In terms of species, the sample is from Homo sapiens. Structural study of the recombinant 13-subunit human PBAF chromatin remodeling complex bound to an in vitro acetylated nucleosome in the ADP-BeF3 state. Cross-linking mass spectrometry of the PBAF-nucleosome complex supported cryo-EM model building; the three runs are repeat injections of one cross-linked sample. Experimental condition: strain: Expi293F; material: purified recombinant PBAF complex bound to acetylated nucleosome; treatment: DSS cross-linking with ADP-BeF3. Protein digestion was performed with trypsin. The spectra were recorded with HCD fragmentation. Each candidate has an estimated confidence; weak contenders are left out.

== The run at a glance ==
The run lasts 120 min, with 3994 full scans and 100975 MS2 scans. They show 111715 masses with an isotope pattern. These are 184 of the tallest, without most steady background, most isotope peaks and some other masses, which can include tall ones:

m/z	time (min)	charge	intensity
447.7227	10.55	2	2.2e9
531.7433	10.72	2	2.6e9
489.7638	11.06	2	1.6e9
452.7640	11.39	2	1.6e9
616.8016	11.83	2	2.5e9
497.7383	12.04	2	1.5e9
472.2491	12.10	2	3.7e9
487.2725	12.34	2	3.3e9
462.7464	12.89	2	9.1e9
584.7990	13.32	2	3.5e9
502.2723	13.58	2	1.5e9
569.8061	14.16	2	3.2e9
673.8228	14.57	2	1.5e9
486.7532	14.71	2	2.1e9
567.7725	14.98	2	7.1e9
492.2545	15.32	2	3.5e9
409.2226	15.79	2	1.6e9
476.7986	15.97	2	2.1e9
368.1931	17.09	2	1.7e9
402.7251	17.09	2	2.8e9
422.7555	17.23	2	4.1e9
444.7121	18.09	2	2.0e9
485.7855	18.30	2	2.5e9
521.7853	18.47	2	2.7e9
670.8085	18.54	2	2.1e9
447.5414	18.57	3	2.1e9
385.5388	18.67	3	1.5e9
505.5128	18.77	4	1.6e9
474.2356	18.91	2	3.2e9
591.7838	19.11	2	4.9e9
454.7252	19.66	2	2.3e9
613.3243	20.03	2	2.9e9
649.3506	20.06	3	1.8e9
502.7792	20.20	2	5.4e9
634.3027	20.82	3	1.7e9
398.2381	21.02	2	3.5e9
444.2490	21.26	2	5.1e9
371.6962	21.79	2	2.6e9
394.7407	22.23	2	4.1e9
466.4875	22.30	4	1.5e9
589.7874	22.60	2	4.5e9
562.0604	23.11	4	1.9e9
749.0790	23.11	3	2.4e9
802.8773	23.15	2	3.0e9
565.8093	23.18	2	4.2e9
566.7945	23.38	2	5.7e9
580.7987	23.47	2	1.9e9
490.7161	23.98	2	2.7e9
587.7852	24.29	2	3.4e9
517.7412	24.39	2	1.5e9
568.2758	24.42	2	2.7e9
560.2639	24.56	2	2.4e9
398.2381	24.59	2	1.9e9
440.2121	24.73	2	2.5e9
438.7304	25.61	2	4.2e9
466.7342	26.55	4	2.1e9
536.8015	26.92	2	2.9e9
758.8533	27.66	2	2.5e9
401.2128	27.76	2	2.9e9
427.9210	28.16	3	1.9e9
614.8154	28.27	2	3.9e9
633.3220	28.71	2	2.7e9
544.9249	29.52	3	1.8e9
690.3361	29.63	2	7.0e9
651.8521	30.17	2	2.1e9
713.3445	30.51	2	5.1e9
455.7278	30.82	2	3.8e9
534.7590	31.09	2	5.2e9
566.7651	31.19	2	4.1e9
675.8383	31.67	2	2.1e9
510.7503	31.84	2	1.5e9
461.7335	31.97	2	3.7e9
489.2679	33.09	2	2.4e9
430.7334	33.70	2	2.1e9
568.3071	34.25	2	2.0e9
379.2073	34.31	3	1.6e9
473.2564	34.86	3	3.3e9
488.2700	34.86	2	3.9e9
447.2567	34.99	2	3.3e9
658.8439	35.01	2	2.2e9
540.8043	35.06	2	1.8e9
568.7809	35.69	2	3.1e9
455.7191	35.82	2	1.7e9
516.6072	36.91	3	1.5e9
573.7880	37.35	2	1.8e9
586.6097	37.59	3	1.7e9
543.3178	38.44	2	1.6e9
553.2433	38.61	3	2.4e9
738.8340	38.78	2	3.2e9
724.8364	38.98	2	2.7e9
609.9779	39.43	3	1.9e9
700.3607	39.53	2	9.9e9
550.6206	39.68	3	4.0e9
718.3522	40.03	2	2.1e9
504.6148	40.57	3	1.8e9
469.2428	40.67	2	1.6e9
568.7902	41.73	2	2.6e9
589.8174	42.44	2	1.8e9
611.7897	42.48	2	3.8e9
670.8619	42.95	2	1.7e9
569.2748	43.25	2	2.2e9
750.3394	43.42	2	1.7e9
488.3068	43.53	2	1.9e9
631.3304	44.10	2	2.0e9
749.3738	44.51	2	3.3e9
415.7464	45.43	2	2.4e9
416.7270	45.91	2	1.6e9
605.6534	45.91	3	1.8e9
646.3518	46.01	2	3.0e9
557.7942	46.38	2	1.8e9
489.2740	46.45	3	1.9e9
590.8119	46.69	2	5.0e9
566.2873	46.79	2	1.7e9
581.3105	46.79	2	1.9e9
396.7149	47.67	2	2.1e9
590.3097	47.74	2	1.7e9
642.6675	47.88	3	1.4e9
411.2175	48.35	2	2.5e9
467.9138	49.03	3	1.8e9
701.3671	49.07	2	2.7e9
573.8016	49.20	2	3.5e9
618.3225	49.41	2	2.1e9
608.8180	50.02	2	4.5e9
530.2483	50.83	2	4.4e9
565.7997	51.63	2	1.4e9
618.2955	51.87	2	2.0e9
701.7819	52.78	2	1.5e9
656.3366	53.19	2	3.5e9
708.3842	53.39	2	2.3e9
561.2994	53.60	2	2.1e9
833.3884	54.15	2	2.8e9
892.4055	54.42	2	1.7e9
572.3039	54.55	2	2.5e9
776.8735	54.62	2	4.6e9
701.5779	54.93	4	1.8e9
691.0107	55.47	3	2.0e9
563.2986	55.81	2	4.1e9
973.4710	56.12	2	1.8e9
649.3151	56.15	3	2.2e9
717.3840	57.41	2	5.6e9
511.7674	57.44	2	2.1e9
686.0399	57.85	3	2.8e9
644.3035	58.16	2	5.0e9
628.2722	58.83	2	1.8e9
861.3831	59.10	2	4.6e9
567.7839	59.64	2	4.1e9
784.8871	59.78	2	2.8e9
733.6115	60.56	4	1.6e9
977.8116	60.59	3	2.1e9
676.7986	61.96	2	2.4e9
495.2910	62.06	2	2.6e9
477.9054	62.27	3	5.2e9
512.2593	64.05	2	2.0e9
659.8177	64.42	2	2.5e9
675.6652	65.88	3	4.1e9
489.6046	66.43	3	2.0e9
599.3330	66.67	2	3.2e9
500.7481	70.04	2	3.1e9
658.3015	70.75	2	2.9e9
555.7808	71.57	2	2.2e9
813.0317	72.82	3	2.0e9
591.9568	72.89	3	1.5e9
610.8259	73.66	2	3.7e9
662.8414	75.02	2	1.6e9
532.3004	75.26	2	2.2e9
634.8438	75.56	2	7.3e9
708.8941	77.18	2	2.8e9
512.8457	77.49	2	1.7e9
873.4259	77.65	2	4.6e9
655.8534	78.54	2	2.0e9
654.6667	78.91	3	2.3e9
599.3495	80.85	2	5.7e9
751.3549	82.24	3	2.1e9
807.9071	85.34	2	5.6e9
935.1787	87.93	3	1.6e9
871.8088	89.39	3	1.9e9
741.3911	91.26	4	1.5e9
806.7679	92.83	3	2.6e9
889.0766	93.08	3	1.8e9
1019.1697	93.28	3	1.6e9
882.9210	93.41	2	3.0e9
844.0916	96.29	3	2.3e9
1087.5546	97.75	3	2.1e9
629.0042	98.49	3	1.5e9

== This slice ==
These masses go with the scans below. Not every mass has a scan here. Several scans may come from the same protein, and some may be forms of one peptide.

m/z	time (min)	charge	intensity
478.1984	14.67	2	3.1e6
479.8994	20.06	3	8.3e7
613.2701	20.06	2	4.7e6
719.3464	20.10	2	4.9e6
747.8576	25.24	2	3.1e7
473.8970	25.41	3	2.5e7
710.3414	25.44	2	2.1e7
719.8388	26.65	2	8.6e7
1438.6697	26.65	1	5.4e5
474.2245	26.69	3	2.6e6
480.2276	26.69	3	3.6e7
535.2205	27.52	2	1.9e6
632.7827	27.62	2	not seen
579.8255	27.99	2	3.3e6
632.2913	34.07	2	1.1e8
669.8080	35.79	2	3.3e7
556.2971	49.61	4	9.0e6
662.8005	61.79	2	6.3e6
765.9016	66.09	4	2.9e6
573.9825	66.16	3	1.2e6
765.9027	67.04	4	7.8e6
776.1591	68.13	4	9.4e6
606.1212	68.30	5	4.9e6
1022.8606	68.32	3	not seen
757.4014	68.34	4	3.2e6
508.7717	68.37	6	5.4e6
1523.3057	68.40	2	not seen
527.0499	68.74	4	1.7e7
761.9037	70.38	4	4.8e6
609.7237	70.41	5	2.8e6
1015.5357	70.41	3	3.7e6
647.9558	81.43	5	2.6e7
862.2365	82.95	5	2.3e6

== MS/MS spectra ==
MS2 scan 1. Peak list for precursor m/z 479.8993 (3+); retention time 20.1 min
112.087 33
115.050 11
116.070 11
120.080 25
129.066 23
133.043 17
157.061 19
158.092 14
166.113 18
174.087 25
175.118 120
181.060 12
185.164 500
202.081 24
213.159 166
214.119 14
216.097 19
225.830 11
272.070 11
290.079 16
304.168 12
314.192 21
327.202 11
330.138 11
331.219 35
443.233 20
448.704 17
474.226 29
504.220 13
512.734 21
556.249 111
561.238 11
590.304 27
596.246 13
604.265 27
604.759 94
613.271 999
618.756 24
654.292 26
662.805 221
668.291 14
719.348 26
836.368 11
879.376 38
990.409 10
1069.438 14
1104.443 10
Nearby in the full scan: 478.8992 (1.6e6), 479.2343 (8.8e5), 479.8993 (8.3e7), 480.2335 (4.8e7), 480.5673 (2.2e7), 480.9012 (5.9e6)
Assigned peaks: 613.27 [y9++]; 185.16 [a2]; 662.81 [y10++]; 213.16 [b2]; 175.12 [y1]; 556.25 [y8++]; 604.76 [y9-NH3++]; 879.38 [y6-NH3]; 331.22 [y2]; 112.09 [immonium R-NH3]; 474.23 [prec-NH3+++]; 590.30 [y4-NH3]; 604.27 [y9-H2O++]; 719.35 [y5-NH3]; 654.29 [y10-NH3++]; 120.08 [immonium F]; 174.09 [int. NS-CO]; 202.08 [int. NS]; 512.73 [y7++]; 314.19 [y2-NH3]; 443.23 [y3-NH3]; 216.10 [int. SQ]; 166.11 [y2++]; 448.70 [y6++]; 133.04 [immonium C(cam)]; 290.08 [int. C(+57.02)E]; 214.12 [int. VN]; 158.09 [y1-NH3]; 504.22 [y7-NH3++]; 304.17 [y4++]; 272.07 [int. C(+57.02)E-H2O]; 330.14 [int. NSQ]; 327.20 [b3]
Potential peptides:
* LVNSQC(+57.02)EFERR | very strong

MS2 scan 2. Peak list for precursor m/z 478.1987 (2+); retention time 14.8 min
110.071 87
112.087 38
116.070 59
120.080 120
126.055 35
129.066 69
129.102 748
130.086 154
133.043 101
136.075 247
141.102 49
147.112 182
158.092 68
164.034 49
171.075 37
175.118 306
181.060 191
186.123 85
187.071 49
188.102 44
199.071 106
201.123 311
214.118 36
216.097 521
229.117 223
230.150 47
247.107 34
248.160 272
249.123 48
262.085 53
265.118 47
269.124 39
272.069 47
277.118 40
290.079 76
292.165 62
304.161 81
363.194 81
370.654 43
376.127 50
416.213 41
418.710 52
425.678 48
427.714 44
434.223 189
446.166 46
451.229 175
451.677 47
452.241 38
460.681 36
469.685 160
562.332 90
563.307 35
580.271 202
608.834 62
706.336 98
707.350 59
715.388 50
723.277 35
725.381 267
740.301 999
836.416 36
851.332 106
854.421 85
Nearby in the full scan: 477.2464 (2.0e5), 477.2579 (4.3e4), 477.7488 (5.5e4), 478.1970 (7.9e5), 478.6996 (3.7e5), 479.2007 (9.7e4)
Assigned peaks: 740.30 [y5]; 216.10 [b2]; 175.12 [y1]; 580.27 [y4]; 451.23 [y3]; 469.69 [prec-NH3++]; 120.08 [immonium F]; 851.33 [y6-NH3]; 199.07 [b2-NH3]; 133.04 [immonium C(cam)]; 304.16 [y2]; 158.09 [y1-NH3]; 376.13 [b3]; 425.68 [y6-H2O++]; 188.10 [a2]; 370.65 [y5++]; 112.09 [immonium R-NH3]; 723.28 [y5-NH3]
Potential peptides:
* SQC(+57.02)EFER | very strong

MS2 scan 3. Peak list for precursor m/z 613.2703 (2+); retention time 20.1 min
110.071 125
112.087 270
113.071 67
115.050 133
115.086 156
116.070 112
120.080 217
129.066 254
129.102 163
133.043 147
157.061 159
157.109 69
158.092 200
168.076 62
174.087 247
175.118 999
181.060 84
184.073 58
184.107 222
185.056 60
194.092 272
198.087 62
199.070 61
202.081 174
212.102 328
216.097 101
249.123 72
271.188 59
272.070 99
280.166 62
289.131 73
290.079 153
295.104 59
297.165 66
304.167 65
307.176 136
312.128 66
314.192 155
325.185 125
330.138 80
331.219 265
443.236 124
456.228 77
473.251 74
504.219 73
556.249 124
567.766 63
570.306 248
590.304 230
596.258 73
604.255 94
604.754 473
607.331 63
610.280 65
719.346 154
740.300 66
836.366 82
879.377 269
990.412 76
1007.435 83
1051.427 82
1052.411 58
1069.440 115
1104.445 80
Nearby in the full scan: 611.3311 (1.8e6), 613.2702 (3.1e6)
Relative to scan 1, this peptide measures about 212.15 Da lighter. The two peak together, so the shorter may have broken off the longer in the ion source. The peaks in common include scan 1's y1, y2, y4++ and y8++.
Assigned peaks: 175.12 [y1]; 604.75 [prec-NH3++]; 112.09 [immonium R-NH3]; 879.38 [y6-NH3]; 331.22 [y2]; 174.09 [a2]; 590.30 [y4-NH3]; 120.08 [immonium F]; 158.09 [y1-NH3]; 202.08 [b2]; 314.19 [y2-NH3]; 719.35 [y5-NH3]; 290.08 [int. C(+57.02)E]; 133.04 [immonium C(cam)]; 443.24 [y3-NH3]; 556.25 [y8++]; 216.10 [int. SQ]; 272.07 [int. C(+57.02)E-H2O]; 1007.44 [y7-NH3]; 1051.43 [b8]; 330.14 [b3]; 504.22 [y7-NH3++]; 157.11 [y1-H2O]; 312.13 [b3-H2O]; 304.17 [y4++]; 607.33 [y4]; 198.09 [int. SQ-H2O]; 185.06 [b2-NH3]; 184.07 [b2-H2O]
Potential peptides:
* NSQC(+57.02)EFERR | very strong

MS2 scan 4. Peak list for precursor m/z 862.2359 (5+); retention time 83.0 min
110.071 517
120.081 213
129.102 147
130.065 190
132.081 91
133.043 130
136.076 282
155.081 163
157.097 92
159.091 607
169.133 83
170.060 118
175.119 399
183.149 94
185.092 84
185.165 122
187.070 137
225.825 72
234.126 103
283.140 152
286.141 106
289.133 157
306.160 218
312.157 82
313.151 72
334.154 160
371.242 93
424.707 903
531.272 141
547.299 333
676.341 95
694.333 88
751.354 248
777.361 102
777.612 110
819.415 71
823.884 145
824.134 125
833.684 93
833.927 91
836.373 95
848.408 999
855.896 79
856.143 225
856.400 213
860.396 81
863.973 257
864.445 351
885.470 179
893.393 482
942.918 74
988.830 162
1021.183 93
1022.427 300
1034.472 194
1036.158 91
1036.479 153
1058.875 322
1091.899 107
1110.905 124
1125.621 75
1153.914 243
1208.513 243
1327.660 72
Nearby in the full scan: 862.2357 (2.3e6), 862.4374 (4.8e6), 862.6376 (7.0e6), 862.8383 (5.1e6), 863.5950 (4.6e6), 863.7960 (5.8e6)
Assigned peaks: 848.41 [y7]; 424.71 [y7++]; 110.07 [immonium H]; 175.12 [y1]; 1058.88 [b28+++]; 136.08 [immonium Y]; 751.35 [y6]; 1153.91 [b31+++]; 120.08 [immonium F]; 1034.47 [y9]; 155.08 [int. PG]; 988.83 [b26+++]; 129.10 [int. VG-CO]; 531.27 [y4]; 187.07 [int. GE]; 133.04 [immonium C(cam)]; 1110.91 [b30+++]; 185.17 [a2]; 1091.90 [b29+++]; 286.14 [int. VGE]; 371.24 [y3]; 1021.18 [b27+++]; 157.10 [int. VG]; 694.33 [y5]; 312.16 [int. PVD]; 1327.66 [y35+++]; 819.42 [y15-NH3++]
Potential peptides:
* LVNSQC(+57.02)EFERRKPDGTTTLGLLHPVDPIVGEPGYC(+57.02)PVR | strong

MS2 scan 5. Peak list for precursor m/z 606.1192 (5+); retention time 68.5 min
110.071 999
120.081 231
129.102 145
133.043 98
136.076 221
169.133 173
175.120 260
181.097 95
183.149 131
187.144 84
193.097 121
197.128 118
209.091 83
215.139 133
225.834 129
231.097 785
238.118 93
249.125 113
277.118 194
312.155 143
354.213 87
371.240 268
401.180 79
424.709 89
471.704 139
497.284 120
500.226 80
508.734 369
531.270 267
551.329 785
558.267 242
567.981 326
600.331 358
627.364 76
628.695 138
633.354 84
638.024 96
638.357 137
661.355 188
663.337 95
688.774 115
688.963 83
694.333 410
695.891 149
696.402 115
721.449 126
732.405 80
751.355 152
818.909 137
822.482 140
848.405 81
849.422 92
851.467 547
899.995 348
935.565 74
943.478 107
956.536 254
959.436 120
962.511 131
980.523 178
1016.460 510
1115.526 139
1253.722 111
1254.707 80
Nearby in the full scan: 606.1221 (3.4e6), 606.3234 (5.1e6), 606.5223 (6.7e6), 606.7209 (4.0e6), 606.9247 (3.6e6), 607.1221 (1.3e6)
Relative to scan 4, the neutral mass is about 1280.58 Da lighter. Recurring here: scan 4's y1, y3, y4, y5, y6, y7 and y7++.
Assigned peaks: 110.07 [immonium H]; 851.47 [b16++]; 1016.46 [y9]; 694.33 [y5]; 508.73 [y9++]; 600.33 [b17+++]; 900.00 [b17++]; 567.98 [b16+++]; 371.24 [y3]; 531.27 [y4]; 175.12 [y1]; 956.54 [b18++]; 558.27 [y10++]; 136.08 [immonium Y]; 169.13 [int. PV-CO]; 751.36 [y6]; 695.89 [b13++]; 312.16 [int. PVD]; 1115.53 [y10]; 638.36 [b18+++ iso1]; 818.91 [y15++]; 215.14 [int. TL]; 959.44 [y8]; 497.28 [b4]; 197.13 [int. PV]; 1253.72 [b12]; 133.04 [immonium C(cam)]; 638.02 [b18+++]; 663.34 [y12++]; 181.10 [int. E(-18.01)P-CO]; 424.71 [y7++]; 354.21 [y3-NH3]; 187.14 [int. TL-CO]; 209.09 [int. E(-18.01)P]; 848.41 [y7]; 500.23 [y9-NH3++]; 627.36 [b12++]
Potential peptides:
* RKPDGTTTLGLLHPVDPIVGE(-18.01)PGYC(+57.02)PVR | strong

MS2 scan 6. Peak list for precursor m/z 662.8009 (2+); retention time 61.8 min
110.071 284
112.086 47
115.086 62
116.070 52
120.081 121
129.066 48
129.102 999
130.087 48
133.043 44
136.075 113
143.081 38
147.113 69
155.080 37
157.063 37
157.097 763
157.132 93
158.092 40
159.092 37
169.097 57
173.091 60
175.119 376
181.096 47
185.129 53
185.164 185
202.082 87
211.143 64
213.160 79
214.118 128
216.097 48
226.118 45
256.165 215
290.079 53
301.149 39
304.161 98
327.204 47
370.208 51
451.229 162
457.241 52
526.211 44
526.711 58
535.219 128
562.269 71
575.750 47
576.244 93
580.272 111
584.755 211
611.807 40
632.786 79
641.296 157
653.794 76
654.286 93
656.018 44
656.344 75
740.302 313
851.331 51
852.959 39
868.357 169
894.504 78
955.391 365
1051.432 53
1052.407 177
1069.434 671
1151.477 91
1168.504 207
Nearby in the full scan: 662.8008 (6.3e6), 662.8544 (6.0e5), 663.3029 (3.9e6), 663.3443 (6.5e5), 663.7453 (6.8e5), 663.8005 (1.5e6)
Compared with scan 2, this peptide measures about 369.20 Da heavier. Shared peaks include that scan's y1, y2, y3, y4 and y5.
Assigned peaks: 129.10 [a1]; 157.10 [b1]; 1069.43 [y8]; 175.12 [y1]; 955.39 [y7]; 740.30 [y5]; 256.17 [b2]; 584.76 [y9++]; 1168.50 [y9]; 1052.41 [y8-NH3]; 868.36 [y6]; 451.23 [y3]; 535.22 [y8++]; 214.12 [int. VN]; 120.08 [immonium F]; 580.27 [y4]; 304.16 [y2]; 576.24 [y9-NH3++]; 654.29 [prec-NH3++]; 1151.48 [y9-NH3]; 202.08 [int. NS]; 653.79 [prec-H2O++]; 526.71 [y8-NH3++]; 1051.43 [y8-H2O]; 290.08 [int. C(+57.02)E]; 457.24 [b4]; 370.21 [b3]; 851.33 [y6-NH3]; 216.10 [int. SQ]; 575.75 [y9-H2O++]; 112.09 [immonium R-NH3]; 526.21 [y8-H2O++]; 133.04 [immonium C(cam)]; 158.09 [y1-NH3]; 301.15 [int. VNS]
Potential peptides:
* (+43.01)-LVNSQC(+57.02)EFER | strong

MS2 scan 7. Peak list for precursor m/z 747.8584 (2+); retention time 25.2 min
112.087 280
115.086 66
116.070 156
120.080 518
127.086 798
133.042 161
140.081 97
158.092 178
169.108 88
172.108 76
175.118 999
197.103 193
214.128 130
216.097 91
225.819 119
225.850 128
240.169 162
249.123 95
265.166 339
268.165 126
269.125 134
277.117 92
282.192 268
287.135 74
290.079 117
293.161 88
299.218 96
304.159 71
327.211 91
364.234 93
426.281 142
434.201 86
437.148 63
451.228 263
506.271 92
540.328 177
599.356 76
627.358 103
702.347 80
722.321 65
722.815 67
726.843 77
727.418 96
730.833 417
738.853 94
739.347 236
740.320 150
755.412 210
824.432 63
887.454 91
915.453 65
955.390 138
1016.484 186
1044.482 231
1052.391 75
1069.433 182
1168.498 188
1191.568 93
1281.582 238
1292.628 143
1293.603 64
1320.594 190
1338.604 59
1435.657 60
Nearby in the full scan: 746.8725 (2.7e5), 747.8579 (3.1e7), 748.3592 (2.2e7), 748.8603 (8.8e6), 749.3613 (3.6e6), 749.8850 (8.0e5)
Compared with scan 2, this peptide measures about 539.32 Da heavier. Recurring here: scan 2's y1, y2 and y3. Moved by the same mass: scan 2's b2 to 755.41 (b6 here), b3 to 915.45 (b7 here).
Assigned peaks: 175.12 [y1]; 120.08 [immonium F]; 112.09 [immonium R-NH3]; 451.23 [y3]; 1281.58 [y10]; 739.35 [prec-NH3++]; 1044.48 [b8]; 755.41 [b6]; 1320.59 [b10]; 1168.50 [y9]; 1016.48 [a8]; 1069.43 [y8]; 158.09 [y1-NH3]; 540.33 [b4]; 133.04 [immonium C(cam)]; 426.28 [b3]; 955.39 [y7]; 214.13 [b1]; 290.08 [int. C(+57.02)E]; 627.36 [b5]; 299.22 [a2]; 727.42 [a6]; 249.12 [int. EF-CO]; 738.85 [prec-H2O++]; 277.12 [int. EF]; 327.21 [b2]; 216.10 [int. SQ]; 434.20 [y3-NH3]; 599.36 [a5]; 287.14 [y2-NH3]; 304.16 [y2]; 915.45 [b7]; 437.15 [int. C(+57.02)EF]
Potential peptides:
* (+57.02)-RLVNSQC(+57.02)EFER | strong

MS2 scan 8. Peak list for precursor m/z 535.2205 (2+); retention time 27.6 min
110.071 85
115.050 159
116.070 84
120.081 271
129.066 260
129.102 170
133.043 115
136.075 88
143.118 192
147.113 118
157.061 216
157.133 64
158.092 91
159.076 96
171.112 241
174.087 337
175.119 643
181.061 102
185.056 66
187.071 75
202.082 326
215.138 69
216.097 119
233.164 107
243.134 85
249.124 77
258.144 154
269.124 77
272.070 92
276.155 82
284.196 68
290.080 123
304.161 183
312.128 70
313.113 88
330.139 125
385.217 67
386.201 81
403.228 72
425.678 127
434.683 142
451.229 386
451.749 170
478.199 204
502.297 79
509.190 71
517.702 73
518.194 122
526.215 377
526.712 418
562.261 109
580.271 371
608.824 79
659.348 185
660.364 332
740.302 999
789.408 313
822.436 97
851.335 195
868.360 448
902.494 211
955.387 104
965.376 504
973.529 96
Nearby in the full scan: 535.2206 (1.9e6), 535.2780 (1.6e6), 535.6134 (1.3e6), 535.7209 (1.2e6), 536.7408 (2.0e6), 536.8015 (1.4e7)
Against scan 2, the neutral mass is about 114.04 Da heavier. The peaks in common include scan 2's y1, y2, y3, y4 and y5. Moved by the same mass: scan 2's b2 to 330.14 (b3 here).
Assigned peaks: 740.30 [y5]; 175.12 [y1]; 868.36 [y6]; 526.71 [prec-NH3++]; 451.23 [y3]; 526.22 [prec-H2O++]; 580.27 [y4]; 174.09 [a2]; 202.08 [b2]; 120.08 [immonium F]; 478.20 [y7++]; 851.34 [y6-NH3]; 304.16 [y2]; 434.68 [y6++]; 425.68 [y6-H2O++]; 330.14 [b3]; 290.08 [int. C(+57.02)E]; 216.10 [int. SQ]; 133.04 [immonium C(cam)]; 562.26 [y4-H2O]; 955.39 [y7]; 272.07 [int. C(+57.02)E-H2O]; 158.09 [y1-NH3]; 313.11 [b3-NH3]; 312.13 [b3-H2O]; 185.06 [b2-NH3]
Potential peptides:
* NSQC(+57.02)EFER | very strong

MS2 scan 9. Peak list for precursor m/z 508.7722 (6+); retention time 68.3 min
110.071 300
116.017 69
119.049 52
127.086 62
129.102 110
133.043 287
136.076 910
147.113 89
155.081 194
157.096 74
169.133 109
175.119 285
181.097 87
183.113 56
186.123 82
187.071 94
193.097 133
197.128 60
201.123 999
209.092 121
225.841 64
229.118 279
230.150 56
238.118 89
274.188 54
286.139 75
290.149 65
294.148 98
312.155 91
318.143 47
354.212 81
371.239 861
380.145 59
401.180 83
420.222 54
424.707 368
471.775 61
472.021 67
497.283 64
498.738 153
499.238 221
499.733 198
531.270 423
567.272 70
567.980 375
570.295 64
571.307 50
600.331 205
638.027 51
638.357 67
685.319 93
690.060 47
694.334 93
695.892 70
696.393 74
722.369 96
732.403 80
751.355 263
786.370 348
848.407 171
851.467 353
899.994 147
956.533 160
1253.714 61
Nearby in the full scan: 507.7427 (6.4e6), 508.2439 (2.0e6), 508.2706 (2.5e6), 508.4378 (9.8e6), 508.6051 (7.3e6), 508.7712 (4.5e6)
Assigned peaks: 136.08 [immonium Y]; 371.24 [y3]; 531.27 [y4]; 567.98 [b16+++]; 424.71 [y7++]; 851.47 [b16++]; 110.07 [immonium H]; 133.04 [immonium C(cam)]; 175.12 [y1]; 751.36 [y6]; 600.33 [b17+++]; 155.08 [int. PG]; 848.41 [y7]; 956.53 [b18++]; 899.99 [b17++]; 129.10 [int. VG-CO]; 169.13 [int. PV-CO]; 187.07 [int. GE]; 694.33 [y5]; 312.16 [int. PVD]; 186.12 [y3++]; 354.21 [y3-NH3]; 286.14 [int. VGE]; 696.39 [b13++ iso1]; 157.10 [int. VG]; 695.89 [b13++]; 567.27 [y10++]; 638.36 [b18+++ iso1]; 497.28 [b4]; 127.09 [int. PG-CO]; 1253.71 [b12]; 197.13 [int. PV]; 274.19 [y2]; 420.22 [b8-H2O++]; 638.03 [b18+++]; 318.14 [int. PGY]; 690.06 [b20+++]
Potential peptides:
* RKPDGTTTLGLLHPVDPIVGEPGYC(+57.02)PVR at M+3 | very strong

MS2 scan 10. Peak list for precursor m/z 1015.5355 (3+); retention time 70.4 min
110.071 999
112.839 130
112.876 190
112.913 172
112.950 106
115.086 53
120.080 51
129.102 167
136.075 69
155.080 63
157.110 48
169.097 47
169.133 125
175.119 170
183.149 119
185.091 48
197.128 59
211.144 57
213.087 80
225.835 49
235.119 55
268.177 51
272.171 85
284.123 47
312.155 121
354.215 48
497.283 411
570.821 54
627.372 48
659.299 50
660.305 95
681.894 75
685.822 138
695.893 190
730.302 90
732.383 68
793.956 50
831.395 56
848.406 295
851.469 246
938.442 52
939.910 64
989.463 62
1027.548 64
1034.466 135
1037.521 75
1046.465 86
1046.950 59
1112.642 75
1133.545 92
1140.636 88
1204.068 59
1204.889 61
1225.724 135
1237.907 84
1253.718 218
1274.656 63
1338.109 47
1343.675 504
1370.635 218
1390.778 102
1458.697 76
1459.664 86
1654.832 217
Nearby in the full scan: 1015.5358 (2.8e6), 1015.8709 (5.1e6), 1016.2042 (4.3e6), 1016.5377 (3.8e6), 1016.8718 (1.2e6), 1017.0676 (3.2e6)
Against scan 5, this peptide measures about 18.03 Da heavier. The peaks in common include scan 5's b4, b12, b13++, b16++, y1 and y7. Moved by the same mass: scan 5's y9 to 1034.47, y10 to 1133.55.
Assigned peaks: 110.07 [immonium H]; 1343.68 [y12]; 497.28 [b4]; 848.41 [y7]; 851.47 [b16++]; 1253.72 [b12]; 1654.83 [y15]; 695.89 [b13++]; 175.12 [y1]; 1225.72 [a12]; 1034.47 [y9]; 169.13 [int. PV-CO]; 312.16 [int. PVD]; 183.15 [int. PI-CO]; 1390.78 [b13]; 1133.55 [y10]; 1140.64 [b11]; 213.09 [int. PD]; 1458.70 [y13]; 1112.64 [a11]; 136.08 [immonium Y]; 1027.55 [b10]; 155.08 [int. PG]; 1274.66 [y24++]; 197.13 [int. PV]; 211.14 [int. PI]; 235.12 [int. HP]; 570.82 [b11++]; 268.18 [b2-NH3]; 793.96 [b15++]; 185.09 [int. PD-CO]; 354.22 [y3-NH3]; 284.12 [int. GEP]
Potential peptides:
* RKPDGTTTLGLLHPVDPIVGEPGYC(+57.02)PVR | strong

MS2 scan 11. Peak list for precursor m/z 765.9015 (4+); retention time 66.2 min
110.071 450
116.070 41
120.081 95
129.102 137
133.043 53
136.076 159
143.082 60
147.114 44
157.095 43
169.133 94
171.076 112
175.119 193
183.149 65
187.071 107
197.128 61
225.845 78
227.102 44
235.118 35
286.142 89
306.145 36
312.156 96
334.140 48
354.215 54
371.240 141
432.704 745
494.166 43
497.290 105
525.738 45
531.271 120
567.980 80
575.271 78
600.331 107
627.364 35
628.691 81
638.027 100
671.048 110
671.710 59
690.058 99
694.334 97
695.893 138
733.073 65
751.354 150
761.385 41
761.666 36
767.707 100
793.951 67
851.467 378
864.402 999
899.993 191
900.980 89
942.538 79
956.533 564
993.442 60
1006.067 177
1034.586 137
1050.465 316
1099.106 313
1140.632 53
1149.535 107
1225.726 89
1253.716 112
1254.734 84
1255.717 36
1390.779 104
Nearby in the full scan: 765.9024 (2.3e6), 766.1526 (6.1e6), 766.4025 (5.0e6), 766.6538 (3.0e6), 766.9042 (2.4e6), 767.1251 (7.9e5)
Against scan 10, this peptide measures about 15.99 Da heavier. The peaks in common include scan 10's b11, b12, b13, b13++, b15++, b16++ and y1. Moved by the same mass: that scan's y7 to 864.40, y9 to 1050.47, y10 to 1149.54.
Assigned peaks: 864.40 [y7]; 432.70 [y7++]; 956.53 [b18++]; 110.07 [immonium H]; 851.47 [b16++]; 1050.47 [y9]; 1099.11 [b21++]; 175.12 [y1]; 899.99 [b17++]; 1006.07 [b19++]; 136.08 [immonium Y]; 751.35 [y6]; 371.24 [y3]; 695.89 [b13++]; 1034.59 [b20++]; 531.27 [y4]; 1253.72 [b12]; 171.08 [int. P(+15.99)G]; 671.05 [b19+++]; 600.33 [b17+++]; 187.07 [int. GE]; 1149.54 [y10]; 1390.78 [b13]; 638.03 [b18+++]; 690.06 [b20+++]; 694.33 [y5]; 312.16 [int. PVD]; 169.13 [int. PV-CO]; 286.14 [int. VGE]; 1225.73 [a12]; 567.98 [b16+++]; 575.27 [y10++]; 793.95 [b15++]; 733.07 [b21+++]; 197.13 [int. PV]; 993.44 [y8]; 143.08 [int. P(+15.99)G-CO]; 354.22 [y3-NH3]; 133.04 [immonium C(cam)]; 1140.63 [b11]; 334.14 [int. P(+15.99)GY]; 525.74 [y9++]; 627.36 [b12++]; 235.12 [int. HP]
Potential peptides:
* RKPDGTTTLGLLHPVDPIVGEP(+15.99)GYC(+57.02)PVR | strong

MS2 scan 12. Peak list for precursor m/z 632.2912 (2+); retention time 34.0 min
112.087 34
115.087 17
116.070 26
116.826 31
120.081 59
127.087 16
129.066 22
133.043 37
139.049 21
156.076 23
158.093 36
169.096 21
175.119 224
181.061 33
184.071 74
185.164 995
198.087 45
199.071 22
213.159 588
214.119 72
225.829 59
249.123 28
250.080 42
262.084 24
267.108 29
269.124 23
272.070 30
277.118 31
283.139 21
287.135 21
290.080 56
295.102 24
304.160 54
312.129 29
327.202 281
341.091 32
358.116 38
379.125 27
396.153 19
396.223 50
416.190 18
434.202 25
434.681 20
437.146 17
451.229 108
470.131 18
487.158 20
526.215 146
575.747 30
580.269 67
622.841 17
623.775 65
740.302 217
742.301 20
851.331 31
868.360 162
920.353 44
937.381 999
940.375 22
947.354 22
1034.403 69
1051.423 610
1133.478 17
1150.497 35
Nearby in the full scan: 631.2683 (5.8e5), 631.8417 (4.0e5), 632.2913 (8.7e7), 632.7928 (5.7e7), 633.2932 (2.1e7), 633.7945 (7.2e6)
Compared with scan 6, the neutral mass is about 61.02 Da lighter. The peaks in common include scan 6's y1, y2, y3, y4, y5 and y6. Moved by the same mass: that scan's b4 to 396.22.
Assigned peaks: 937.38 [y7]; 185.16 [a2]; 1051.42 [y8]; 213.16 [b2]; 327.20 [b3]; 175.12 [y1]; 740.30 [y5]; 868.36 [y6]; 526.22 [y8++]; 451.23 [y3]; 184.07 [int. NS(-18.01)]; 214.12 [int. VN]; 1034.40 [y8-NH3]; 580.27 [y4]; 623.78 [prec-NH3++]; 120.08 [immonium F]; 290.08 [int. C(+57.02)E]; 304.16 [y2]; 396.22 [b4]; 198.09 [int. S(-18.01)Q]; 920.35 [y7-NH3]; 358.12 [int. S(-18.01)QC(+57.02)]; 133.04 [immonium C(cam)]; 158.09 [y1-NH3]; 1150.50 [y9]; 112.09 [immonium R-NH3]; 277.12 [int. EF]; 851.33 [y6-NH3]; 575.75 [y9++]; 272.07 [int. C(+57.02)E-H2O]; 312.13 [int. NS(-18.01)Q]; 249.12 [int. EF-CO]; 434.20 [y3-NH3]; 262.08 [int. C(+57.02)E-CO]; 156.08 [int. NS(-18.01)-CO]; 287.14 [y2-NH3]; 283.14 [int. VNS(-18.01)]; 434.68 [y6++]; 487.16 [int. S(-18.01)QC(+57.02)E]; 437.15 [int. C(+57.02)EF]
Potential peptides:
* LVNS(-18.01)QC(+57.02)EFER | strong

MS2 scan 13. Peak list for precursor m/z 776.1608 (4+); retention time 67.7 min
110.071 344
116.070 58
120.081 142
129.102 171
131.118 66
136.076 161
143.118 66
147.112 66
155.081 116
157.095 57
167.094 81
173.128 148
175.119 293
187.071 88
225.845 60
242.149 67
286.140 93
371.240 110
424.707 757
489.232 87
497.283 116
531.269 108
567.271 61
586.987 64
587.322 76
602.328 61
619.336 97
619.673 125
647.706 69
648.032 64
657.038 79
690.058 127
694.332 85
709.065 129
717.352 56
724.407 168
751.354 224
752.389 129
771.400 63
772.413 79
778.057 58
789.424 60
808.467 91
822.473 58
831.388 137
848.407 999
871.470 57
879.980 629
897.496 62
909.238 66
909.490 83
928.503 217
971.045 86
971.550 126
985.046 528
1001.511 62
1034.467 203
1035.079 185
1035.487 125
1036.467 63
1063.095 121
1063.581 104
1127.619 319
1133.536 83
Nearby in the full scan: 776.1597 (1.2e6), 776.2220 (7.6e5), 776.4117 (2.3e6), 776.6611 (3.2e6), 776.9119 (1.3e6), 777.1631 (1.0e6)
Assigned peaks: 848.41 [y7]; 424.71 [y7++]; 879.98 [b16++]; 985.05 [b18++]; 110.07 [immonium H]; 1127.62 [b21++]; 175.12 [y1]; 751.35 [y6]; 928.50 [b17++]; 1034.47 [y9]; 724.41 [b13++]; 136.08 [immonium Y]; 831.39 [y7-NH3]; 709.07 [b20+++]; 690.06 [b19+++]; 619.67 [b17+++ iso1]; 1063.10 [b20++]; 497.28 [b4]; 155.08 [int. PG]; 371.24 [y3]; 531.27 [y4]; 619.34 [b17+++]; 286.14 [int. VGE]; 187.07 [int. GE]; 489.23 [y8++]; 694.33 [y5]; 1133.54 [y10]; 657.04 [b18+++]; 587.32 [b16+++ iso1]; 586.99 [b16+++]; 567.27 [y10++]; 822.47 [b15++]; 871.47 [b16-NH3++]
Potential peptides:
* RKPDGTTTLGLLH(+57.02)PVDPIVGEPGYC(+57.02)PVR | weak
* RK(+57.02)PDGTTTLGLLHPVDPIVGEPGYC(+57.02)PVR | very weak
The fragments leave the site open.

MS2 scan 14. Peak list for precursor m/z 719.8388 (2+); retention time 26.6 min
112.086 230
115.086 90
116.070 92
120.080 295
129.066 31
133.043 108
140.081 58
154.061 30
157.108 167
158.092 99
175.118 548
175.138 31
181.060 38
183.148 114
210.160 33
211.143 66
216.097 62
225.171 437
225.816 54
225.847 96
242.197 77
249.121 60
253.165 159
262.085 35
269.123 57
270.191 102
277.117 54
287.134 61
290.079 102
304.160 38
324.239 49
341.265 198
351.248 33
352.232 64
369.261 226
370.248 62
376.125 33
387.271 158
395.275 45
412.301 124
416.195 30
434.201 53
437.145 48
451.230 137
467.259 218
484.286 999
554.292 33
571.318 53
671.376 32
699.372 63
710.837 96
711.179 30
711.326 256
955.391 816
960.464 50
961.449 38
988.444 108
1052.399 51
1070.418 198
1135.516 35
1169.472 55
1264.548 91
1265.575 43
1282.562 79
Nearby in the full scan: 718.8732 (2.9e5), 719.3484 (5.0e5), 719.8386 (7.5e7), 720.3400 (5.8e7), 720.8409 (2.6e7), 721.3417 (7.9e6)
Against scan 7, this peptide measures about 56.04 Da lighter. Shared peaks include scan 7's y1, y2, y3 and y7. Shifted by that mass: that scan's b4 to 484.29, b5 to 571.32, b6 to 699.37, b8 to 988.44, b10 to 1264.55.
Assigned peaks: 484.29 [b4]; 955.39 [y7]; 175.12 [y1]; 120.08 [immonium F]; 711.33 [prec-NH3++]; 112.09 [immonium R-NH3]; 369.26 [b3]; 467.26 [b4-NH3]; 341.27 [a3]; 1070.42 [y8]; 157.11 [y1-H2O]; 253.17 [b2-NH3]; 451.23 [y3]; 988.44 [b8]; 133.04 [immonium C(cam)]; 290.08 [int. C(+57.02)E]; 270.19 [b2]; 158.09 [y1-NH3]; 710.84 [prec-H2O++]; 1264.55 [b10]; 1282.56 [y10]; 242.20 [a2]; 352.23 [b3-NH3]; 699.37 [b6]; 216.10 [int. SQ]; 287.13 [y2-NH3]; 249.12 [int. EF-CO]; 277.12 [int. EF]; 571.32 [b5]; 434.20 [y3-NH3]; 1052.40 [y8-H2O]; 437.15 [int. C(+57.02)EF]; 304.16 [y2]; 1135.52 [b9]; 262.09 [int. C(+57.02)E-CO]; 554.29 [b5-NH3]; 351.25 [b3-H2O]; 376.13 [int. SQC(+57.02)]; 671.38 [a6]
Potential peptides:
* RLVN(+0.98)SQC(+57.02)EFER | very strong

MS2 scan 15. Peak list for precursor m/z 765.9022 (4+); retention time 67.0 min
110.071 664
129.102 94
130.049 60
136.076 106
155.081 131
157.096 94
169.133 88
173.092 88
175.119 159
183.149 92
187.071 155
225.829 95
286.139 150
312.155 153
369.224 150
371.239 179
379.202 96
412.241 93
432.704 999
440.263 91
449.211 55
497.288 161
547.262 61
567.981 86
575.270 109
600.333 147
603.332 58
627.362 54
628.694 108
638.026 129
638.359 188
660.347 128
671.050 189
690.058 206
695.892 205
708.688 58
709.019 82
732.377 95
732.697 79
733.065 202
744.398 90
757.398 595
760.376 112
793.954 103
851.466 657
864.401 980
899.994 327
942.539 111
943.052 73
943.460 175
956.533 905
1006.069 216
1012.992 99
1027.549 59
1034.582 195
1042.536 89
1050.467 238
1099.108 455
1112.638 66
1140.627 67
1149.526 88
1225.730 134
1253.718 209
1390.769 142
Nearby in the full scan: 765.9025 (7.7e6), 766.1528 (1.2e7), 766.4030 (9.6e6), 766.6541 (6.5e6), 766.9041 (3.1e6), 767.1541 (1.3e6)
Same precursor as scan 11. The peaks in common include that scan's b21+++, y1, y3, y7, y7++, y9, y10 and y10++.
Assigned peaks: 432.70 [y7++]; 864.40 [y7]; 956.53 [b18++]; 110.07 [immonium H]; 851.47 [b16++]; 1099.11 [b21++]; 899.99 [b17++]; 1050.47 [y9]; 1006.07 [b19++]; 1253.72 [b12]; 690.06 [b20+++]; 695.89 [b13++]; 733.07 [b21+++]; 1034.58 [b20++]; 671.05 [b19+++]; 638.36 [b18+++ iso1]; 371.24 [y3]; 497.29 [b4]; 175.12 [y1]; 187.07 [int. GE]; 312.16 [int. PVD]; 286.14 [int. VGE]; 600.33 [b17+++]; 1390.77 [b13]; 1225.73 [a12]; 638.03 [b18+++]; 575.27 [y10++]; 136.08 [immonium Y]; 793.95 [b15++]; 129.10 [int. VG-CO]; 157.10 [int. VG]; 1149.53 [y10]; 567.98 [b16+++]; 1140.63 [b11]; 1112.64 [a11]; 1027.55 [b10]; 449.21 [int. HPVD]; 627.36 [b12++]
Potential peptides:
* RKPDGTTTLGLLHPVDPIVGEP(+15.99)GYC(+57.02)PVR | moderate

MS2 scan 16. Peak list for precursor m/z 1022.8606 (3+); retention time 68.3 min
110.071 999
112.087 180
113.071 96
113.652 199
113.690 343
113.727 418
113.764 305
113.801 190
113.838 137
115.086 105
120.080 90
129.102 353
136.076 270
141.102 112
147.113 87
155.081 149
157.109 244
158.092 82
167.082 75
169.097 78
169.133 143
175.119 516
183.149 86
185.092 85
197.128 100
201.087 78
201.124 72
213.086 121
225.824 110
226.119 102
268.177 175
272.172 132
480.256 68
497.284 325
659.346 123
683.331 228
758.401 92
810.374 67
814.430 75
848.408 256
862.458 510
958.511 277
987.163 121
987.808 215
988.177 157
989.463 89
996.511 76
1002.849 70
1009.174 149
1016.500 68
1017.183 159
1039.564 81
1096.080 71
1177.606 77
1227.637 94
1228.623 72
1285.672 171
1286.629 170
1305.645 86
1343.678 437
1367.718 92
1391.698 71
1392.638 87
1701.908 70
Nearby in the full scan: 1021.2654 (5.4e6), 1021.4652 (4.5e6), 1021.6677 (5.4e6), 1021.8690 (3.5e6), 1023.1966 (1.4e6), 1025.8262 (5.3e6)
Assigned peaks: 110.07 [immonium H]; 175.12 [y1]; 862.46 [b16++]; 1343.68 [y12]; 497.28 [b4]; 136.08 [immonium Y]; 848.41 [y7]; 157.11 [y1-H2O]; 112.09 [immonium R-NH3]; 268.18 [b2-NH3]; 1017.18 [prec-NH3+++]; 155.08 [int. PG]; 169.13 [int. PV-CO]; 213.09 [int. PD]; 197.13 [int. PV]; 185.09 [int. PD-CO]; 158.09 [y1-NH3]; 1228.62 [y11-H2O]; 1391.70 [y26++]; 480.26 [b4-NH3]
Potential peptides:
* RKPDGTTTLGLLHPVDPIVGEPGYC(+57.02)PVR plus a sodium ion in place of a proton (+21.982 Da), site not determined | weak

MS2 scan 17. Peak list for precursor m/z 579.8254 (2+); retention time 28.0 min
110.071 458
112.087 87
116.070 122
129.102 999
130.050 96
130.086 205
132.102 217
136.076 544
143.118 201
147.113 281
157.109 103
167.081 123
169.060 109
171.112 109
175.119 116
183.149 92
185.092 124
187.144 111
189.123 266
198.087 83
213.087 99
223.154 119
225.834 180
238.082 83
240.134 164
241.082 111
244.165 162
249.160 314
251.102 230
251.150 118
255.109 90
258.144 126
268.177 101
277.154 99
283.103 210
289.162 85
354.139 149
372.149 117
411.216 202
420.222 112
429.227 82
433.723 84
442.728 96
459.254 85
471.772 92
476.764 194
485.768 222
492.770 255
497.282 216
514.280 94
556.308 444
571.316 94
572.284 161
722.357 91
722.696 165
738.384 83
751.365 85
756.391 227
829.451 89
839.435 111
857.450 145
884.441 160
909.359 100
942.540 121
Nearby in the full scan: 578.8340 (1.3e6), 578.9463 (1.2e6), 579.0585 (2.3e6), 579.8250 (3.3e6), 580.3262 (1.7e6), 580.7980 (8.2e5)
Assigned peaks: 189.12 [y2]; 492.77 [y10-H2O++]; 485.77 [b9++]; 132.10 [y1]; 497.28 [b4]; 476.76 [b9-H2O++]; 857.45 [b8]; 420.22 [b8-H2O++]; 839.44 [b8-H2O]; 171.11 [y2-H2O]; 268.18 [b2-NH3]; 571.32 [prec-NH3++]; 514.28 [b10++]; 829.45 [a8]; 112.09 [immonium R-NH3]; 738.38 [b7-H2O]; 429.23 [b8++]
Potential peptides:
* RKPDGTTTLGL | very strong

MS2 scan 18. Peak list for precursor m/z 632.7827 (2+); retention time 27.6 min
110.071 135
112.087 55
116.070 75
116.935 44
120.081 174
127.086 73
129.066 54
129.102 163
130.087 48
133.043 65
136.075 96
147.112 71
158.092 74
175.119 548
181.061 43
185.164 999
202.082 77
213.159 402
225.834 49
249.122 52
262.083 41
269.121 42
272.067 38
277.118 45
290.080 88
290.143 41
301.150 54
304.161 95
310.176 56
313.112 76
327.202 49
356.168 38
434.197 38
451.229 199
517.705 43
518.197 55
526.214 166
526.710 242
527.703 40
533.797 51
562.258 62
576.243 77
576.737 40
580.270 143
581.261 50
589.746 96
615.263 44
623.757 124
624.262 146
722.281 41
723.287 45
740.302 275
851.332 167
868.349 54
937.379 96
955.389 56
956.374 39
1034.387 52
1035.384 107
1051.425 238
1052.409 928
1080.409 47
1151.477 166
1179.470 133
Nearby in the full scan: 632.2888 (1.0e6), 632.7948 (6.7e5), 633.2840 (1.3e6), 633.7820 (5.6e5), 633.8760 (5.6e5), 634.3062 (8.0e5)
Relative to scan 12, the neutral mass is about 0.98 Da heavier. Shared peaks include scan 12's b2, y1, y2, y3, y4 and y5. Shifted by that mass, divided by the ion's charge: that scan's y8 to 1052.41, y8++ to 526.71, y9 to 1151.48, y9++ to 576.24.
Assigned peaks: 185.16 [a2]; 1052.41 [y8]; 175.12 [y1]; 213.16 [b2]; 740.30 [y5]; 526.71 [y8++]; 451.23 [y3]; 120.08 [immonium F]; 851.33 [y6-NH3]; 1151.48 [y9]; 580.27 [y4]; 1035.38 [y8-NH3]; 937.38 [y7-H2O]; 304.16 [y2]; 290.08 [int. C(+57.02)E]; 576.24 [y9++]; 313.11 [int. N(-17.03)SQ]; 158.09 [y1-NH3]; 133.04 [immonium C(cam)]; 562.26 [y4-H2O]; 310.18 [b3]; 955.39 [y7]; 518.20 [y8-NH3++]; 112.09 [immonium R-NH3]; 249.12 [int. EF-CO]; 277.12 [int. EF]; 517.71 [y8-H2O++]; 262.08 [int. C(+57.02)E-CO]; 272.07 [int. C(+57.02)E-H2O]
Potential peptides:
* LVN(-17.03)SQC(+57.02)EFER | moderate

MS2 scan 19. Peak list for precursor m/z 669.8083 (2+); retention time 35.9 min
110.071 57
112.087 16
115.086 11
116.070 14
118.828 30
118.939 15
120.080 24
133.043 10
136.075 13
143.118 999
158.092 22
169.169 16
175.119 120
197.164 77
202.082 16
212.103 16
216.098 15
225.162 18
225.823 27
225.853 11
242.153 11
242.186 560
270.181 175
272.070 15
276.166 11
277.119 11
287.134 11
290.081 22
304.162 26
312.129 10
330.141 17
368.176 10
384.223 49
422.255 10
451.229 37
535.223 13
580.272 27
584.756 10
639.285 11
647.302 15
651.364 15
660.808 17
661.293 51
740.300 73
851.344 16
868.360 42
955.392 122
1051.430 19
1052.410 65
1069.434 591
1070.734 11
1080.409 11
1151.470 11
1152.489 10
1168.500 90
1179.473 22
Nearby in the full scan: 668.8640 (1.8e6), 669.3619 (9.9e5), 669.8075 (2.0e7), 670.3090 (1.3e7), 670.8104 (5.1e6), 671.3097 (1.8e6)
Relative to scan 6, the neutral mass is about 14.01 Da heavier. Recurring here: that scan's y4, y5, y6, y7, y8, y8++, y9 and y9++. Moved by the same mass: scan 6's b2 to 270.18, b3 to 384.22.
Assigned peaks: 143.12 [a1]; 1069.43 [y8]; 242.19 [a2]; 270.18 [b2]; 955.39 [y7]; 175.12 [y1]; 1168.50 [y9]; 740.30 [y5]; 1052.41 [y8-NH3]; 661.29 [prec-NH3++]; 384.22 [b3]; 868.36 [y6]; 451.23 [y3]; 580.27 [y4]; 304.16 [y2]; 120.08 [immonium F]; 290.08 [int. C(+57.02)E]; 158.09 [y1-NH3]; 1051.43 [y8-H2O]; 660.81 [prec-H2O++]; 330.14 [int. NSQ]; 112.09 [immonium R-NH3]; 202.08 [int. NS]; 272.07 [int. C(+57.02)E-H2O]; 216.10 [int. SQ]; 535.22 [y8++]; 277.12 [int. EF]; 1151.47 [y9-NH3]; 287.13 [y2-NH3]; 584.76 [y9++]; 312.13 [int. NSQ-H2O]; 133.04 [immonium C(cam)]
Potential peptides:
* (+57.02)-LVNSQC(+57.02)EFER | moderate

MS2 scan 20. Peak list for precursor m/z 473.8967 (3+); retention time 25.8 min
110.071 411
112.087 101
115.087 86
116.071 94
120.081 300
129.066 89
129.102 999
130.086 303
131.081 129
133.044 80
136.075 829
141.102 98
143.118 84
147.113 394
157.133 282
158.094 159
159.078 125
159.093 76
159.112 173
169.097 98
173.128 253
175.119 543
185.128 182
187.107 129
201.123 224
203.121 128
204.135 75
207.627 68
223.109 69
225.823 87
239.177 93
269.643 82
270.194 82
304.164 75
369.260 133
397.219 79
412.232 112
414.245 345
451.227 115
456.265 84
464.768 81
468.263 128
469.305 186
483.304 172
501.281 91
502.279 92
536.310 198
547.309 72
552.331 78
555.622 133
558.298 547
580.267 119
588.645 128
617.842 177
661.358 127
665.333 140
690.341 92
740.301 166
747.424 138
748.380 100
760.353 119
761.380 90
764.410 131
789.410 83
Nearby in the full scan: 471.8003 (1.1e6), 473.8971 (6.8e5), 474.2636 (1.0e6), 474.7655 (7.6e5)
Compared with scan 7, the neutral mass is about 75.03 Da lighter. The peaks in common include scan 7's y1, y2 and y3. Shifted by that mass: that scan's b5 to 552.33.
Assigned peaks: 175.12 [y1]; 120.08 [immonium F]; 483.30 [b4]; 740.30 [y5]; 158.09 [y1-NH3]; 369.26 [b3]; 580.27 [y4]; 451.23 [y3]; 112.09 [immonium R-NH3]; 270.19 [b2]; 133.04 [immonium C(cam)]; 552.33 [b5]; 304.16 [y2]
Potential peptides:
* RLVNS(-18.01)QC(+57.02)EFER | strong

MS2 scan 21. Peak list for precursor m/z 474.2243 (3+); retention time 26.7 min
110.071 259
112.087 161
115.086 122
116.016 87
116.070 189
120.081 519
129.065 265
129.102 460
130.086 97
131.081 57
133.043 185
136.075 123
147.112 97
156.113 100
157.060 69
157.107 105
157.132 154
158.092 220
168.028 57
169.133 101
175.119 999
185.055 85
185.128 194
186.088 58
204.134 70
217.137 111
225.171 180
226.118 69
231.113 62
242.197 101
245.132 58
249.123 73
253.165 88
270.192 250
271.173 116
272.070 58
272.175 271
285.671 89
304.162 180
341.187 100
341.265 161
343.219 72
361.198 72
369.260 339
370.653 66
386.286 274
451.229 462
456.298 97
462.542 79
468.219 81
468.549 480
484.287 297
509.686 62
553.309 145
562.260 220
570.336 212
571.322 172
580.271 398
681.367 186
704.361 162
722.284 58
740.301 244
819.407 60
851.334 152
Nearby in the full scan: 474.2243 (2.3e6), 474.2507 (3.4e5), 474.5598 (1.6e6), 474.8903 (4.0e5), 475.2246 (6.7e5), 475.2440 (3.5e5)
Compared with scan 7, the neutral mass is about 74.05 Da lighter. Shared peaks include scan 7's y1, y2 and y3. Moved by the same mass: that scan's b6 to 681.37.
Assigned peaks: 175.12 [y1]; 120.08 [immonium F]; 468.55 [prec-NH3+++]; 451.23 [y3]; 580.27 [y4]; 369.26 [b3]; 270.19 [b2]; 740.30 [y5]; 158.09 [y1-NH3]; 562.26 [y4-H2O]; 570.34 [b5]; 681.37 [b6]; 133.04 [immonium C(cam)]; 304.16 [y2]; 341.27 [a3]; 112.09 [immonium R-NH3]; 851.33 [y6]; 553.31 [b5-NH3]; 157.11 [y1-H2O]; 242.20 [a2]; 341.19 [b6++]; 285.67 [b5++]; 253.17 [b2-NH3]; 468.22 [prec-H2O+++]; 226.12 [y3++]; 370.65 [y5++]; 722.28 [y5-H2O]; 272.07 [int. Q(-17.03)C(+57.02)]
Potential peptides:
* RLVNSQ(-17.03)C(+57.02)EFER | moderate
* RLVN(-17.03)SQC(+57.02)EFER | very weak
The fragments leave the site open.

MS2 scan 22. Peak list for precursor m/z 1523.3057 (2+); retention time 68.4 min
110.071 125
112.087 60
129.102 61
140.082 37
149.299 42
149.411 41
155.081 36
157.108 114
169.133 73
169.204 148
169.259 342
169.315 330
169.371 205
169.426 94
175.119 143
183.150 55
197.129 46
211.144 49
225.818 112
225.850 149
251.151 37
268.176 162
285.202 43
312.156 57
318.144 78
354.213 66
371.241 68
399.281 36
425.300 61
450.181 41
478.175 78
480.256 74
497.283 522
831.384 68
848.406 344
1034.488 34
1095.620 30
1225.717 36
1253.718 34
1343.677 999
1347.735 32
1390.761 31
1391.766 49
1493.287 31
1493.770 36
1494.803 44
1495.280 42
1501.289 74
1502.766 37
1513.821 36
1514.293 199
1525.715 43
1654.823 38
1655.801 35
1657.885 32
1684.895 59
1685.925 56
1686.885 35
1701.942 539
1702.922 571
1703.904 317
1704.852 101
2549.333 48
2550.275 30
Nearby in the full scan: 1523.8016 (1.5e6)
Assigned peaks: 1343.68 [y12]; 1701.94 [b16]; 497.28 [b4]; 848.41 [y7]; 1514.29 [prec-NH3++]; 268.18 [b2-NH3]; 175.12 [y1]; 110.07 [immonium H]; 157.11 [y1-H2O]; 318.14 [int. PGY]; 478.18 [int. PGYC(+57.02)]; 480.26 [b4-NH3]; 169.13 [int. PV-CO]; 831.38 [y7-NH3]; 371.24 [y3]; 354.21 [y3-NH3]; 112.09 [immonium R-NH3]; 1684.90 [b16-NH3]; 312.16 [int. PVD]; 183.15 [int. PI-CO]; 211.14 [int. PI]; 1391.77 [b13 iso1]; 197.13 [int. PV]; 285.20 [b2]; 1654.82 [y15]; 251.15 [int. LH]; 1225.72 [a12]; 155.08 [int. PG]; 1253.72 [b12]; 1390.76 [b13]
Potential peptides:
* RKPDGTTTLGLLHPVDPIVGEPGYC(+57.02)PVR at M+1 | strong

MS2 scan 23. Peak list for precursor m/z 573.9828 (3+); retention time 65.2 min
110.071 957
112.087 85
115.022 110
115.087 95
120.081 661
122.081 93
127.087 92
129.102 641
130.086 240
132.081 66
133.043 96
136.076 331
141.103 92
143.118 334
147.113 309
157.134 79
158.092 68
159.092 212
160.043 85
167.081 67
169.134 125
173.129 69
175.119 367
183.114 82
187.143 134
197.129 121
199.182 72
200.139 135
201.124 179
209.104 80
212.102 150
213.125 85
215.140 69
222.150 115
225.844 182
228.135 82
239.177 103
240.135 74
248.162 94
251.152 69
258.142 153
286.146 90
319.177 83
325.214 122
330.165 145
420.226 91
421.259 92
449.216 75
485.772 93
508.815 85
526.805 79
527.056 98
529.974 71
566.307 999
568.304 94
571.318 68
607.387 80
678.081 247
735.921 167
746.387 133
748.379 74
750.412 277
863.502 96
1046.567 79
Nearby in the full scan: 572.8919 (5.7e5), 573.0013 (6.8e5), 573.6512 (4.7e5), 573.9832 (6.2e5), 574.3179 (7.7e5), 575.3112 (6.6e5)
Assigned peaks: 110.07 [immonium H]; 750.41 [y7]; 735.92 [b14-NH3++]; 330.17 [y3]; 863.50 [y8]; 568.30 [prec-NH3+++]; 485.77 [b9++]; 421.26 [int. GLLH]; 420.23 [b8-H2O++]; 112.09 [immonium R-NH3]; 319.18 [b6-H2O++]; 449.22 [y4-H2O]; 240.14 [b4-H2O++]
Potential peptides:
* RKPDGTTTLGLLHPVD | weak

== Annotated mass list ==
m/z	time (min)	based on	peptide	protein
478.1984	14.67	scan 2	SQC(+57.02)EFER	BRD7
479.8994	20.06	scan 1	LVNSQC(+57.02)EFERR	BRD7
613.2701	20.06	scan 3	NSQC(+57.02)EFERR	BRD7
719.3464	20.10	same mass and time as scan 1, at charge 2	LVNSQC(+57.02)EFERR	BRD7
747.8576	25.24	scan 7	(+57.02)-RLVNSQC(+57.02)EFER	BRD7
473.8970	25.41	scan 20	RLVNS(-18.01)QC(+57.02)EFER	BRD7
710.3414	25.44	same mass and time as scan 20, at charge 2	RLVNS(-18.01)QC(+57.02)EFER	BRD7
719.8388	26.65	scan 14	RLVN(+0.98)SQC(+57.02)EFER	BRD7
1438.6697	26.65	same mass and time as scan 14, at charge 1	RLVN(+0.98)SQC(+57.02)EFER	BRD7
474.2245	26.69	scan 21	RLVNSQ(-17.03)C(+57.02)EFER (site uncertain)	BRD7
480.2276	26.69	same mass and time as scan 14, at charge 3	RLVN(+0.98)SQC(+57.02)EFER	BRD7
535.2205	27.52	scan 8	NSQC(+57.02)EFER	BRD7
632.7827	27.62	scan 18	LVN(-17.03)SQC(+57.02)EFER (uncertain)	BRD7, if the peptide is right
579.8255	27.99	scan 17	RKPDGTTTLGL	BRD7
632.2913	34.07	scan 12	LVNS(-18.01)QC(+57.02)EFER	BRD7
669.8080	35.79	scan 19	(+57.02)-LVNSQC(+57.02)EFER (uncertain)	BRD7, if the peptide is right
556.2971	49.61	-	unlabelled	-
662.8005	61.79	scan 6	(+43.01)-LVNSQC(+57.02)EFER	BRD7
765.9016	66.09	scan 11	RKPDGTTTLGLLHPVDPIVGEP(+15.99)GYC(+57.02)PVR	BRD7
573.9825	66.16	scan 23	RKPDGTTTLGLLHPVD (only a guess)	BRD7, if the peptide is right
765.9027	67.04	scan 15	RKPDGTTTLGLLHPVDPIVGEP(+15.99)GYC(+57.02)PVR (uncertain)	BRD7, if the peptide is right
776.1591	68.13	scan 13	RKPDGTTTLGLLH(+57.02)PVDPIVGEPGYC(+57.02)PVR (only a guess)	BRD7, if the peptide is right
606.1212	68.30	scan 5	RKPDGTTTLGLLHPVDPIVGE(-18.01)PGYC(+57.02)PVR	BRD7
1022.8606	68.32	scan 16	RKPDGTTTLGLLHPVDPIVGEPGYC(+57.02)PVR with a sodium ion in place of a proton (+21.982 Da) (unlocalised) (only a guess)	BRD7, if the peptide is right
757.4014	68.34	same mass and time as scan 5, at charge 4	RKPDGTTTLGLLHPVDPIVGE(-18.01)PGYC(+57.02)PVR	BRD7
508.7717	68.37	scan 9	RKPDGTTTLGLLHPVDPIVGEPGYC(+57.02)PVR at M+3	BRD7
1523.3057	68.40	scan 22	RKPDGTTTLGLLHPVDPIVGEPGYC(+57.02)PVR at M+1	BRD7
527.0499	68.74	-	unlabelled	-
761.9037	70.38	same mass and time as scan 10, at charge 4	RKPDGTTTLGLLHPVDPIVGEPGYC(+57.02)PVR	BRD7
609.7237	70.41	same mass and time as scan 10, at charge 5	RKPDGTTTLGLLHPVDPIVGEPGYC(+57.02)PVR	BRD7
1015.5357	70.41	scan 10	RKPDGTTTLGLLHPVDPIVGEPGYC(+57.02)PVR	BRD7
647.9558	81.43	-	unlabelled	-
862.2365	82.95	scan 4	LVNSQC(+57.02)EFERRKPDGTTTLGLLHPVDPIVGEPGYC(+57.02)PVR	BRD7

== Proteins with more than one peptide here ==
- Scans 1, 2, 3, 4, 5, 6, 7, 8, 9, 10, 11, 12, 14, 17, 20, 21 and 22: 9 peptides of Bromodomain-containing protein 7 (BRD7, Q9NPI1). These scans cover residues 332-370 of its 651 residues. Scans 13, 15, 16, 18, 19 and 23 may belong here too.